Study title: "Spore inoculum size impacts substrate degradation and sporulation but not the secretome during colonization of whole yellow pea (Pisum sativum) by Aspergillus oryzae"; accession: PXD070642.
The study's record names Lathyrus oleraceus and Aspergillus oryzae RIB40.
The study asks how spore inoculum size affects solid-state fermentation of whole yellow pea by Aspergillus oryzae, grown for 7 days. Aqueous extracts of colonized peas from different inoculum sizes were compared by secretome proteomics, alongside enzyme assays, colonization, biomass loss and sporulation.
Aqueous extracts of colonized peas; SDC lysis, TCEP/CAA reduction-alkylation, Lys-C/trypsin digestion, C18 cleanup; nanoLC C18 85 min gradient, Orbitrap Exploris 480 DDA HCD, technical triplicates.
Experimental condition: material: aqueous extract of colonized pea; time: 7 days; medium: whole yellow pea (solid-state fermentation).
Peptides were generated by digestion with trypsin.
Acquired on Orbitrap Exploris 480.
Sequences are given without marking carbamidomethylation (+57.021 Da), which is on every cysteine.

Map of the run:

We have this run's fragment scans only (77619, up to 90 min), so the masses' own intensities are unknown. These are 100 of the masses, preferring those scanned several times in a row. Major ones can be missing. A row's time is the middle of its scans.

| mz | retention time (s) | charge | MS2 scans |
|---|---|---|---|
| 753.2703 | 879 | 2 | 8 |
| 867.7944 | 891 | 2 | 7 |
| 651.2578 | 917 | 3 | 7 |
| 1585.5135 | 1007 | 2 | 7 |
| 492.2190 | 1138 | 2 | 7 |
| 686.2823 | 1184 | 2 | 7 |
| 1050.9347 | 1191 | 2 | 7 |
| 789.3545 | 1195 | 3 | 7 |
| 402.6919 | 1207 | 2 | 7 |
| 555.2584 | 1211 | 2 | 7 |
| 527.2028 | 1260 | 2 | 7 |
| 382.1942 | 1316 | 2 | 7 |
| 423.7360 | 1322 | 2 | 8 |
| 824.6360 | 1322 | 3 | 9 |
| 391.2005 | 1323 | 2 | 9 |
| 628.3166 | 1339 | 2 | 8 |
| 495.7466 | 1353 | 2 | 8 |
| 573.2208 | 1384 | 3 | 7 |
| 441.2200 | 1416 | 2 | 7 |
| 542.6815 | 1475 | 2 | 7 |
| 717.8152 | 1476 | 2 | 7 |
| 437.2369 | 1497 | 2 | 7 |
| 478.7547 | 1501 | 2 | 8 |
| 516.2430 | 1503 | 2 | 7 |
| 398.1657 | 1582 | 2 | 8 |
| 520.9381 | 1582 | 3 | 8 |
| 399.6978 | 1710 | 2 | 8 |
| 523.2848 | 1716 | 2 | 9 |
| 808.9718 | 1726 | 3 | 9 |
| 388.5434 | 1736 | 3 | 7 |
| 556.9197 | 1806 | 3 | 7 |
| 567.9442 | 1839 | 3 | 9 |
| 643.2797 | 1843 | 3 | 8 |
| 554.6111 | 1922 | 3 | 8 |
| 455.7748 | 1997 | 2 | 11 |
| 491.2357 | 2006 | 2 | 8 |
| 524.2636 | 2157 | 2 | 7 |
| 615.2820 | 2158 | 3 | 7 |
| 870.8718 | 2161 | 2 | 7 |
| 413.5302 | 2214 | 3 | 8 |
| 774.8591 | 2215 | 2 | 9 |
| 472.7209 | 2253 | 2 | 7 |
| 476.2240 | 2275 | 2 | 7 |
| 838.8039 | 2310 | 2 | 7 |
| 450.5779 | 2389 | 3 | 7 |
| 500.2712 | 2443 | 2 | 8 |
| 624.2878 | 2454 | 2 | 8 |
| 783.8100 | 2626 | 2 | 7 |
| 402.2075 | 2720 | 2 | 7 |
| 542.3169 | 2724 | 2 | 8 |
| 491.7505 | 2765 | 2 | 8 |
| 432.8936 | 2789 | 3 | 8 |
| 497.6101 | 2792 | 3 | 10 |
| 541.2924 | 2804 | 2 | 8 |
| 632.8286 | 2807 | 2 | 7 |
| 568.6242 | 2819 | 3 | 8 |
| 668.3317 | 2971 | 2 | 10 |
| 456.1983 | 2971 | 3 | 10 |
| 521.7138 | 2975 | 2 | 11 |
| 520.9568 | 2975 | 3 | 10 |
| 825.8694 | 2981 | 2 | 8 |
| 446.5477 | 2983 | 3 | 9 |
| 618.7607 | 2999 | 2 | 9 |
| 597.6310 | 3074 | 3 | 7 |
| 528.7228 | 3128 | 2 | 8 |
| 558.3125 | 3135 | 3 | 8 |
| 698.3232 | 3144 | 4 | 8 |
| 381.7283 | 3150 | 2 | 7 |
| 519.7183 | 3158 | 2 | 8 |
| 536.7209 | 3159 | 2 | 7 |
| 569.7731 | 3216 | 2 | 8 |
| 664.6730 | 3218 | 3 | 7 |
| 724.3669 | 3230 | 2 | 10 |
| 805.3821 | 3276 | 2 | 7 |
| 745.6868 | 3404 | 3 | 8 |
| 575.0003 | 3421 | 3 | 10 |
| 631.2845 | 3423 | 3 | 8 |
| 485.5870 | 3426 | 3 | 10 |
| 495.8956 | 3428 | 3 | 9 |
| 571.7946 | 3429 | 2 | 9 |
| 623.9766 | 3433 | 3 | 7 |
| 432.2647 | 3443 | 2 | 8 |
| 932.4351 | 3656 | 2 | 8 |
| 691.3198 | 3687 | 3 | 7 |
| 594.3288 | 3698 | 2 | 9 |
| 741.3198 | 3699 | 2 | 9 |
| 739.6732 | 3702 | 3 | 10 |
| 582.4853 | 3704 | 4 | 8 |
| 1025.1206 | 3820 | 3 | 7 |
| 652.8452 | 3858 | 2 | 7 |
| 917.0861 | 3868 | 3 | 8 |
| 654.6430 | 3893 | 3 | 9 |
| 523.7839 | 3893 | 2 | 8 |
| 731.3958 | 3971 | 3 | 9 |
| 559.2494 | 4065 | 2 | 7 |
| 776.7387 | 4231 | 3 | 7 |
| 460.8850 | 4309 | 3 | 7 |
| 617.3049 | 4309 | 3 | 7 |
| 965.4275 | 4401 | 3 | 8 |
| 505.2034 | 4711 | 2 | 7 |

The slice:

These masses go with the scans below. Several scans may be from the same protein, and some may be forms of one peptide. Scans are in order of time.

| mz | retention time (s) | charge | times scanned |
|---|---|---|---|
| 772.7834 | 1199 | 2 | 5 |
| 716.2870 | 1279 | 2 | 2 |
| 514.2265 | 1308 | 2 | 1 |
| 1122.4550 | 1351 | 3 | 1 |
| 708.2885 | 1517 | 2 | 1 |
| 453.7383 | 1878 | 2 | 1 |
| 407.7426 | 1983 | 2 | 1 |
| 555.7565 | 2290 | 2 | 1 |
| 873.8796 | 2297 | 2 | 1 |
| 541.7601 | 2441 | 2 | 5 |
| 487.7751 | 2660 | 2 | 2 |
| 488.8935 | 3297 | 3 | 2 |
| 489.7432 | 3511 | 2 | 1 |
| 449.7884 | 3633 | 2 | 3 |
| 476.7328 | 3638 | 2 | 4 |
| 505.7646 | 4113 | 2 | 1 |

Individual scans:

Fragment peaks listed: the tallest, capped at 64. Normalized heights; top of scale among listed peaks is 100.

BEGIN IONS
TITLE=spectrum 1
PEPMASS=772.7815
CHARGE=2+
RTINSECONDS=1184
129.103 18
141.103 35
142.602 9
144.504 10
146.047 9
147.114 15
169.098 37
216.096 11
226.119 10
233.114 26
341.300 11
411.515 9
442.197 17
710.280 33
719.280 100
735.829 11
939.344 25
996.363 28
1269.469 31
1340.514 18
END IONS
Fragment assignments: none made
Best hit: none found

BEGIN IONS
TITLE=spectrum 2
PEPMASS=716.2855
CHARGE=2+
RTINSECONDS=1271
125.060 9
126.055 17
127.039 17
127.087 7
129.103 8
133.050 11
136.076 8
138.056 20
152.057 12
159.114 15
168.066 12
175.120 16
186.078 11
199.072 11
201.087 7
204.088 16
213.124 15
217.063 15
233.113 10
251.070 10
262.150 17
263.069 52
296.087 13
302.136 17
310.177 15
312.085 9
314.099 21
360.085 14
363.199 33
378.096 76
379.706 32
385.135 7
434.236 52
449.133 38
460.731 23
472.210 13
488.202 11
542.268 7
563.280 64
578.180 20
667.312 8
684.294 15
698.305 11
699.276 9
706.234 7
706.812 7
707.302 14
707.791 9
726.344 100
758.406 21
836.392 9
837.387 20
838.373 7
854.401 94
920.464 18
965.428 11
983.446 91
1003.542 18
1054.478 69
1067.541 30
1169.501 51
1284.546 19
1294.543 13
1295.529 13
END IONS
Fragment assignments:
ion	m/z
y1 +R	175.120
y2 +S	262.150
y3 +T	363.199
y4 +A	434.236
y5 +E	563.280
y6 +Y	726.344
y7 +Q	854.401
y8 +E	983.446
y9 +A	1054.478
y10 +D	1169.501
y11 +D	1284.546
b2 +M[Oxidation]D	263.069
b3 +D	378.096
b4 +A	449.133
b5 +E	578.180
b6 +Q	706.234
y7-H2O	836.392
y7-NH3	837.387
y8-H2O	965.428
b2-CH4SO	199.072
b3-CH4SO	314.099
b3-H2O	360.085
b4-CH4SO	385.135
precursor-CH4SO++	684.294
AE internal	201.087
EAT internal	302.136
Imm-Y	136.076
Best hit: M[Oxidation]DDAEQYEATSR (prob. 99%)
From: DNA, SC038 (AO090038000337, Q2U2S6)

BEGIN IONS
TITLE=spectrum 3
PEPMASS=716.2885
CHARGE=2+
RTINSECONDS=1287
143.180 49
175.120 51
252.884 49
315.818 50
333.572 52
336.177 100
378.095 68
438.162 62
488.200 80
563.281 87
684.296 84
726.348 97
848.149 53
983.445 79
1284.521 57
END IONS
The same precursor as scan 2 and at about the same time. The peaks in common include that scan's b3, y1, y5, y6, y8 and y11.
Fragment assignments:
ion	m/z
y1 +R	175.120
y5	563.281
y6 +Y	726.348
y8 +EQ	983.445
y11 +DDA	1284.521
b3 +M[Oxidation]DD	378.095
precursor-CH4SO++	684.296
Best hit: M[Oxidation]DDAEQYEATSR (prob. 99%)
From: DNA, SC038 (AO090038000337, Q2U2S6)

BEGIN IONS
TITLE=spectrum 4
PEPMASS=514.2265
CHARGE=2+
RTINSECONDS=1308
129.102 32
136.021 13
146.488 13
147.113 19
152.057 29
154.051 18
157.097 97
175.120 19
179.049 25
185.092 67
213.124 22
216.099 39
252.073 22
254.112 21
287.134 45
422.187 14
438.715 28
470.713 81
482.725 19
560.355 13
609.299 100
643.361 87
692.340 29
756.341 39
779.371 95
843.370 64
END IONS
Fragment assignments:
ion	m/z
y1 +R	175.120
y5	609.299
y6 +M[Oxidation]	756.341
y7 +S	843.370
y7++	422.187
y8++ +P	470.713
b2 +SP	185.092
y6-CH4SO	692.340
y7-CH4SO	779.371
y8-CH4SO++	438.715
b3-H2O	254.112
a2	157.097
Best hit: SPSM[Oxidation]GEFTR (prob. 99%)
From: DNA, SC102 (AO090102000113, Q2UB46)

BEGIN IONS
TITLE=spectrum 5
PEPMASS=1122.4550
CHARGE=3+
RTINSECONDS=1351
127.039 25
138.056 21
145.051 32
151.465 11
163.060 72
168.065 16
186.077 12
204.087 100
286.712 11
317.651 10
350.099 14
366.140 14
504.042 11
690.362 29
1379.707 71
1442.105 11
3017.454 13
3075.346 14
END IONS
Fragment assignments: none made
Best hit: no peptide assigned

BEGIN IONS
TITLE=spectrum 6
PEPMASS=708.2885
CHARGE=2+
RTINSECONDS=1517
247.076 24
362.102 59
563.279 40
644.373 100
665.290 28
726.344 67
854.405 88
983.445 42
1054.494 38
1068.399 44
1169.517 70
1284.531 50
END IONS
Compared with scan 2, this peptide measures about 15.99 Da lighter. Recurring here: that scan's y5, y6, y7, y8, y9, y10 and y11. Shifted by that mass: that scan's b2 to 247.076, b3 to 362.102.
Fragment assignments:
ion	m/z
y5	563.279
y6 +Y	726.344
y7 +Q	854.405
y8 +E	983.445
y9 +A	1054.494
y10 +D	1169.517
y11 +D	1284.531
b2 +MD	247.076
b3 +D	362.102
Best hit: MDDAEQYEATSR (prob. 99%)
From: DNA, SC038 (AO090038000337, Q2U2S6)

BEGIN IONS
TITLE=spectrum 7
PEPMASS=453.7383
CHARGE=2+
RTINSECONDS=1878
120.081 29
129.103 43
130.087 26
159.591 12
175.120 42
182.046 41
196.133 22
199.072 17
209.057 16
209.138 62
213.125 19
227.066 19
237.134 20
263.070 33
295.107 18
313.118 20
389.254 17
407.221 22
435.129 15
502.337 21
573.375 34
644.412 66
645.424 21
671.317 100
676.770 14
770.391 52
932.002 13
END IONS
Fragment assignments:
ion	m/z
y1 +R	175.120
y3 +IT	389.254
y4 +L	502.337
y5 +A	573.375
y6 +A	644.412
b2 +DM[Oxidation]	263.070
b2-CH4SO	199.072
Best hit: DM[Oxidation]AALITR (prob. 99%)
From: DNA, SC038 (AO090038000337, Q2U2S6)

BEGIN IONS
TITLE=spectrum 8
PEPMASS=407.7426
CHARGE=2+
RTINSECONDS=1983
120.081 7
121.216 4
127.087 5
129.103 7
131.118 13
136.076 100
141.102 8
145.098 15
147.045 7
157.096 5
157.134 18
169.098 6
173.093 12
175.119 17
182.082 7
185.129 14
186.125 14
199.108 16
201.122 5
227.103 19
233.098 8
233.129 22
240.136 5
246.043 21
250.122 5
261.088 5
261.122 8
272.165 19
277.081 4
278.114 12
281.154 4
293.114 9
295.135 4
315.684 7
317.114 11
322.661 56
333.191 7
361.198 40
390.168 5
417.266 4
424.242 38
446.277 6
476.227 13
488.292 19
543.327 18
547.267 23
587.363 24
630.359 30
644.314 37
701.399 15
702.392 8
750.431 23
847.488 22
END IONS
Fragment assignments:
ion	m/z
y1 +R	175.119
y3 +TG	333.191
y4 +L	446.277
y5 +P	543.327
y6 +S	630.359
y6++	315.684
y7 +A	701.399
b2 +IA	185.129
b3 +S	272.165
a2	157.134
Best hit: IASPLTGR (prob. 99%)
From: DNA, SC038 (AO090038000337, Q2U2S6)

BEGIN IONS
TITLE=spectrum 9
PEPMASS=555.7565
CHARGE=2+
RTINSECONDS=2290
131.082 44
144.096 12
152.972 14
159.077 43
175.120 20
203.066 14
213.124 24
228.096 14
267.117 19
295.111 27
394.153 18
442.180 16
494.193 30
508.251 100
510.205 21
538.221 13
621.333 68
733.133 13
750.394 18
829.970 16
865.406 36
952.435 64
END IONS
Fragment assignments:
ion	m/z
y1 +R	175.120
y4 +GFE	508.251
y5 +L	621.333
y7 +DE	865.406
y8 +S	952.435
b2 +GT	159.077
b3-H2O	228.096
a2	131.082
SD internal	203.066
Best hit: GTSDELGFER (prob. 99%)
From: DNA, SC026 (AO090026000408, Q2UF02)

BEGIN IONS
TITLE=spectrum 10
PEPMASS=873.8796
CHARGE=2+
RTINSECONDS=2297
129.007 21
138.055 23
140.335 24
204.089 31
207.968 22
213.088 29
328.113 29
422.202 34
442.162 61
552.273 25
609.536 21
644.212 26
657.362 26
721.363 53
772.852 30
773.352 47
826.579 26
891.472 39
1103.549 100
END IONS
Fragment assignments:
ion	m/z
y4	422.202
y7 +GIE	721.363
y9 +GI	891.472
y11 +PD	1103.549
y11++	552.273
y15++	772.852
b6	644.212
y7-CH4SO	657.362
PD internal	213.088
PDD internal	328.113
PDDN internal	442.162
y15++ 13C	773.352
Best hit: DSPDDNPDGIGIEGAM[Oxidation]K (prob. 90%)
From: DNA, SC102 (AO090102000113, Q2UB46)

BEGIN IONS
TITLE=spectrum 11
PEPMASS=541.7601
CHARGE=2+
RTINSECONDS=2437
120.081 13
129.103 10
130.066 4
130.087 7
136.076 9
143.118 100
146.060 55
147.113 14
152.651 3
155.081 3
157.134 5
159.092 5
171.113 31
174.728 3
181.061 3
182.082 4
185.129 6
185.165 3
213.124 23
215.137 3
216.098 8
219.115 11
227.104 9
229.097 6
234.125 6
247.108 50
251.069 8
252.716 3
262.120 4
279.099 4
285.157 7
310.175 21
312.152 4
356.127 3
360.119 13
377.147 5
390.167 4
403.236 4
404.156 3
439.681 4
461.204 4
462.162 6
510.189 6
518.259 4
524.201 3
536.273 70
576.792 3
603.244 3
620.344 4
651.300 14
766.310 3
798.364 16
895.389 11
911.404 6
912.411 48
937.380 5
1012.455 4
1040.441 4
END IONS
Fragment assignments:
ion	m/z
y1 +K	147.113
y2 +Y	310.175
y4 +PE	536.273
y5 +D	651.300
y6 +F	798.364
y7 +N	912.411
b2 +AV	171.113
b3 +N	285.157
y1-H2O	129.103
y1-NH3	130.087
y4-H2O	518.259
y7-NH3	895.389
a2	143.118
PE internal	227.104
NF-CO internal	234.125
NF internal	262.120
NFD internal	377.147
PEY internal	390.167
Imm-F	120.081
Imm-Y	136.076
Best hit: AVNFDPEYK (prob. 99%)
From: DNA, SC038 (AO090038000337, Q2U2S6)

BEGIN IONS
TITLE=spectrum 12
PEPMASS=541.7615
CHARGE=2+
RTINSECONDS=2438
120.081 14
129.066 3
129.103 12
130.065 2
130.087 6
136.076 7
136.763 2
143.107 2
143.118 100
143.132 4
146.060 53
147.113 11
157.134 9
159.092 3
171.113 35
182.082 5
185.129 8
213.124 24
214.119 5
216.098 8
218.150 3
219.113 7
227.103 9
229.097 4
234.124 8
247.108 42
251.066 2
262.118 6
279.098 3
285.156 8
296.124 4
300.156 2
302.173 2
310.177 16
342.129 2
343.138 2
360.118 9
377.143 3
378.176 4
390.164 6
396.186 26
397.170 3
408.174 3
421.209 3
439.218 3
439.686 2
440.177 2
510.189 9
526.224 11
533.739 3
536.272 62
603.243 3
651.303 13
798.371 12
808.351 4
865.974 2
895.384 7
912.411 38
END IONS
Same precursor as scan 11 and at about the same time. Recurring here: scan 11's b2, b3, y1, y2, y4, y5, y6 and y7.
Fragment assignments:
ion	m/z
y1 +K	147.113
y2 +Y	310.177
y3 +E	439.218
y4 +P	536.272
y5 +D	651.303
y6 +F	798.371
y7 +N	912.411
b2 +AV	171.113
b3 +N	285.156
y1-H2O	129.103
y1-NH3	130.087
y3-H2O	421.209
y7-NH3	895.384
a2	143.118
VN internal	214.119
PE internal	227.103
NF-CO internal	234.124
NF internal	262.118
DPE internal	342.129
NFD internal	377.143
PEY internal	390.164
Imm-F	120.081
Imm-Y	136.076
Best hit: AVNFDPEYK (prob. 99%)
From: DNA, SC038 (AO090038000337, Q2U2S6)

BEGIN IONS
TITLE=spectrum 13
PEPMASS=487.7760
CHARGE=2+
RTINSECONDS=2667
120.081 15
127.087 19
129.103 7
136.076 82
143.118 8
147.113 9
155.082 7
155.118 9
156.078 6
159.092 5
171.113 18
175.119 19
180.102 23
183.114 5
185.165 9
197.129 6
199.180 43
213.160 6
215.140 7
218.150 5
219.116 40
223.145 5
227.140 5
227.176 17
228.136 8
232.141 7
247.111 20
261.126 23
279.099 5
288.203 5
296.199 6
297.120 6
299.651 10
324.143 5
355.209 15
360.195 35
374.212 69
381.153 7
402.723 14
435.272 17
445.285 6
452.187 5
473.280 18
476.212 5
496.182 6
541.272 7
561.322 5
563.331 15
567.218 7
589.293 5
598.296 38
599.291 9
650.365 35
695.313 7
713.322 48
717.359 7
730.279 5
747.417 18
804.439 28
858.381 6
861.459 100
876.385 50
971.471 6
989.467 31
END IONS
Fragment assignments:
ion	m/z
y1 +R	175.119
y2 +I	288.203
y3 +F	435.272
y4 +Q	563.331
y5 +S	650.365
y6 +P	747.417
y6++	374.212
y7 +G	804.439
y7++	402.723
y8 +G	861.459
b2 +LG	171.113
b3 +G	228.136
a2	143.118
Imm-F	120.081
Best hit: LGGPSQFIR (prob. 99%)
From: DNA, SC038 (AO090038000337, Q2U2S6)

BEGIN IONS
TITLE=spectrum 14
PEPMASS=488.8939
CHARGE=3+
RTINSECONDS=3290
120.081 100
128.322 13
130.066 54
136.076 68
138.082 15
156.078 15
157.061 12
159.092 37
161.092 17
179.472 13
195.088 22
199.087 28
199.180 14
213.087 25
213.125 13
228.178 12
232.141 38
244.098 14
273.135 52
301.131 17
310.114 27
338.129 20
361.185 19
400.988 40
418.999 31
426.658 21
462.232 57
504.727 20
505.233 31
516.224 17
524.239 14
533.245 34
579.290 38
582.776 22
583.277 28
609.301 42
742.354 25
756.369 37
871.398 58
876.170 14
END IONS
Fragment assignments:
ion	m/z
y2 +GR	232.141
y3 +E	361.185
y4 +T	462.232
y5 +F	609.301
y6 +F	756.369
y7 +D	871.398
y8++ +H	504.727
y9++ +G	533.245
y10++ +V	582.776
b2 +NW	301.131
y9-H2O++	524.239
a2	273.135
GH internal	195.088
GHD internal	310.114
Imm-F	120.081
Imm-W	159.092
y10++ 13C	583.277
Best hit: NWVGHDFFTEGR (prob. 99%)
From: DNA, SC038 (AO090038000337, Q2U2S6)

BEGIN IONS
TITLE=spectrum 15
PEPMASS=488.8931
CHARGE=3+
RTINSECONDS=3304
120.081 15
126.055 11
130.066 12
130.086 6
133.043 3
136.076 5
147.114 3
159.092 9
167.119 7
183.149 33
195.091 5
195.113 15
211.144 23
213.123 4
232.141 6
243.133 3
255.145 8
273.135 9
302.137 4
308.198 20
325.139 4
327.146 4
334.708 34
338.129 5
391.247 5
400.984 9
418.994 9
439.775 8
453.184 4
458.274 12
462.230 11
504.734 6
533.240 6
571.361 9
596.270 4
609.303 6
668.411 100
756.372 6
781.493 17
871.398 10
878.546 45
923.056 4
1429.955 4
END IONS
The same precursor as scan 14 and at about the same time. Recurring here: that scan's y2, y4, y5, y6, y7, y8++ and y9++.
Fragment assignments:
ion	m/z
y2 +GR	232.141
y4 +TE	462.230
y5 +F	609.303
y6 +F	756.372
y7 +D	871.398
y8++ +H	504.734
y9++ +G	533.240
a2	273.135
Imm-F	120.081
Imm-W	159.092
Best hit: NWVGHDFFTEGR (prob. 99%)
From: DNA, SC038 (AO090038000337, Q2U2S6)

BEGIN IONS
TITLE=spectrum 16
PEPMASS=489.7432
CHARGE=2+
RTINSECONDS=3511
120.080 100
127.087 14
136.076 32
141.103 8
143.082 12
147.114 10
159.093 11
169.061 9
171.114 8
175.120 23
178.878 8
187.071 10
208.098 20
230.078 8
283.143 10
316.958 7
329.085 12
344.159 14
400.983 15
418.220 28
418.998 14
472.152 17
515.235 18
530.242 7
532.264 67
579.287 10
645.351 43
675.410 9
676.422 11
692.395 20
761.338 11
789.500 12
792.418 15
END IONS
Fragment assignments:
ion	m/z
y1 +R	175.120
y3 +GW	418.220
y4 +N	532.264
y5 +L	645.351
y6 +F	792.418
b2 +EG	187.071
y4-NH3	515.235
b2-H2O	169.061
Imm-F	120.080
Imm-W	159.093
Best hit: EGFLNGWR (prob. 99%)
From: DNA, SC102 (AO090102000113, Q2UB46)

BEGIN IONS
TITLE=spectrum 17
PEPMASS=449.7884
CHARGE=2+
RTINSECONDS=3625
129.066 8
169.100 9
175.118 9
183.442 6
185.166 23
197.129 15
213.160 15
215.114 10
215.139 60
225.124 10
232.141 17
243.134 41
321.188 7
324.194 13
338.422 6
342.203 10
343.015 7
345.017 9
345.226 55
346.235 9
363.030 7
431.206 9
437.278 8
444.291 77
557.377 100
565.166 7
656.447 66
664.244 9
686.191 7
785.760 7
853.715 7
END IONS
Fragment assignments:
ion	m/z
y1 +R	175.118
y2 +G	232.141
y3 +L	345.226
y4 +V	444.291
y5 +L	557.377
y6 +V	656.447
b2 +EL	243.134
b3 +V	342.203
y2-NH3	215.114
b2-H2O	225.124
b3-H2O	324.194
b4-H2O	437.278
a2	215.139
LV-CO internal	185.166
LV internal	213.160
Best hit: ELVLVLGR (prob. 99%)
From: DNA, SC038 (AO090038000337, Q2U2S6)

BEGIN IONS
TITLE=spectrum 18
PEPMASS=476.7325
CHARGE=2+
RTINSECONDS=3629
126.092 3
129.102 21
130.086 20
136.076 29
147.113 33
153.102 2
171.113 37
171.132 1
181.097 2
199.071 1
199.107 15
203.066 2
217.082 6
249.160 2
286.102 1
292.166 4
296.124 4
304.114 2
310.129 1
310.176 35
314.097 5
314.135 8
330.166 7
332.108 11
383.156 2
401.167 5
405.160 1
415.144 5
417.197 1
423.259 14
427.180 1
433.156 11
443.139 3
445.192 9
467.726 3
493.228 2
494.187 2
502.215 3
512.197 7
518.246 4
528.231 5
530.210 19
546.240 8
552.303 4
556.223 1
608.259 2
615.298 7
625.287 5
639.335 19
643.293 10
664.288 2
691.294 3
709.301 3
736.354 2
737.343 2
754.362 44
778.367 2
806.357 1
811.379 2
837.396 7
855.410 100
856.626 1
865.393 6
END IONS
Fragment assignments:
ion	m/z
y1 +K	147.113
y2 +Y	310.176
y3 +L	423.259
b2 +AV	171.113
b5 +DED	530.210
b6 +L	643.293
b7 +Y	806.357
y1-H2O	129.102
y1-NH3	130.086
y2-H2O	292.166
b2-H2O	153.102
b5-H2O	512.197
b6-H2O	625.287
a5	502.215
a6	615.298
a7	778.367
precursor-H2O++	467.726
Imm-Y	136.076
Best hit: AVDEDLYK (prob. 45%)
From: RIN4 pathogenic type III effector avirulence factor Avr cleavage site domain-containing protein (KIW84_030225, A0A9D5AYM1, Pisum sativum), if the peptide is right

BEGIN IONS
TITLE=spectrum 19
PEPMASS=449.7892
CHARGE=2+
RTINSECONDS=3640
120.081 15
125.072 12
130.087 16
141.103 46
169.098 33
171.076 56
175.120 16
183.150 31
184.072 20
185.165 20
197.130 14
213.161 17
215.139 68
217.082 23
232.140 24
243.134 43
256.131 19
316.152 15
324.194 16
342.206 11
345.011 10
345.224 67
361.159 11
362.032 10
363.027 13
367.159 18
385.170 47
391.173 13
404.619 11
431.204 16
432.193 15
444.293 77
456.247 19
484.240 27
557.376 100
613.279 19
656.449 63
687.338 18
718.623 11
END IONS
Same precursor as scan 17 and at about the same time. Recurring here: scan 17's b2, b3, y1, y2, y3, y4, y5 and y6.
Fragment assignments:
ion	m/z
y1 +R	175.120
y2 +G	232.140
y3 +L	345.224
y4 +V	444.293
y5 +L	557.376
y6 +V	656.449
b2 +EL	243.134
b3 +V	342.206
b3-H2O	324.194
a2	215.139
LV-CO internal	185.165
LV internal	213.161
Best hit: ELVLVLGR (prob. 99%)
From: DNA, SC038 (AO090038000337, Q2U2S6)

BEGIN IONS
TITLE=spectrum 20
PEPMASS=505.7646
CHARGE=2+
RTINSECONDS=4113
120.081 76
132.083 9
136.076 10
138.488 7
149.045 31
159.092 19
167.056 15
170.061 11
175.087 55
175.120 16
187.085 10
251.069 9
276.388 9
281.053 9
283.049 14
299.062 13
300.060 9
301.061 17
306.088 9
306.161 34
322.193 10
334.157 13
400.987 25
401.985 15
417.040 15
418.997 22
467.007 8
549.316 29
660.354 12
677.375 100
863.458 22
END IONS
Fragment assignments:
ion	m/z
y1 +R	175.120
y2 +F	322.193
y4 +NL	549.316
y5 +Q	677.375
y6 +W	863.458
b2 +FW	334.157
y5-NH3	660.354
a2	306.161
Imm-F	120.081
Imm-W	159.092
Best hit: FWQNLFR (prob. 99%)
From: DNA, SC038 (AO090038000337, Q2U2S6)

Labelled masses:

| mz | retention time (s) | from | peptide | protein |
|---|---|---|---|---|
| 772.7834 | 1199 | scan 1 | unassigned | - |
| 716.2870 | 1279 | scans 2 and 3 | M[Oxidation]DDAEQYEATSR | DNA, SC038 (Q2U2S6) |
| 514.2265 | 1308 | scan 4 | SPSM[Oxidation]GEFTR | DNA, SC102 (Q2UB46) |
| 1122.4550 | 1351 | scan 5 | unassigned | - |
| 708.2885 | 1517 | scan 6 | MDDAEQYEATSR | DNA, SC038 (Q2U2S6) |
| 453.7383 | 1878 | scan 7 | DM[Oxidation]AALITR | DNA, SC038 (Q2U2S6) |
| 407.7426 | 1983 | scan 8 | IASPLTGR | DNA, SC038 (Q2U2S6) |
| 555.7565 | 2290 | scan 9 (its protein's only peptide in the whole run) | GTSDELGFER | DNA, SC026 (Q2UF02) (rests on one peptide) |
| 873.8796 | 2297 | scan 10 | DSPDDNPDGIGIEGAM[Oxidation]K | DNA, SC102 (Q2UB46) |
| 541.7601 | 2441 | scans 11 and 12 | AVNFDPEYK | DNA, SC038 (Q2U2S6) |
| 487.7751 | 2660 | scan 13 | LGGPSQFIR | DNA, SC038 (Q2U2S6) |
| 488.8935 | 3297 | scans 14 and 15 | NWVGHDFFTEGR | DNA, SC038 (Q2U2S6) |
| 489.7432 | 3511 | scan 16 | EGFLNGWR | DNA, SC102 (Q2UB46) |
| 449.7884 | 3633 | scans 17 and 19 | ELVLVLGR | DNA, SC038 (Q2U2S6) |
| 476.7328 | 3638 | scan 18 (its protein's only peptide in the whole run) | AVDEDLYK (only a guess) | RIN4 pathogenic type III effector avirulence factor Avr cleavage site domain-containing protein (A0A9D5AYM1), if the peptide is right (rests on one peptide) |
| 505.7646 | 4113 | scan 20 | FWQNLFR | DNA, SC038 (Q2U2S6) |

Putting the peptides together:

- Scans 2, 3, 6, 7, 8, 11, 12, 13, 14, 15, 17, 19 and 20: 8 peptides of DNA, SC038 (AO090038000337, Q2U2S6). These scans cover residues 527-545, 614-630, 724-731, 737-745 and 762-781 of its 805 residues.
- Scans 4, 10 and 16: 3 peptides of DNA, SC102 (AO090102000113, Q2UB46). These scans cover residues 51-67 and 90-106 of its 109 residues.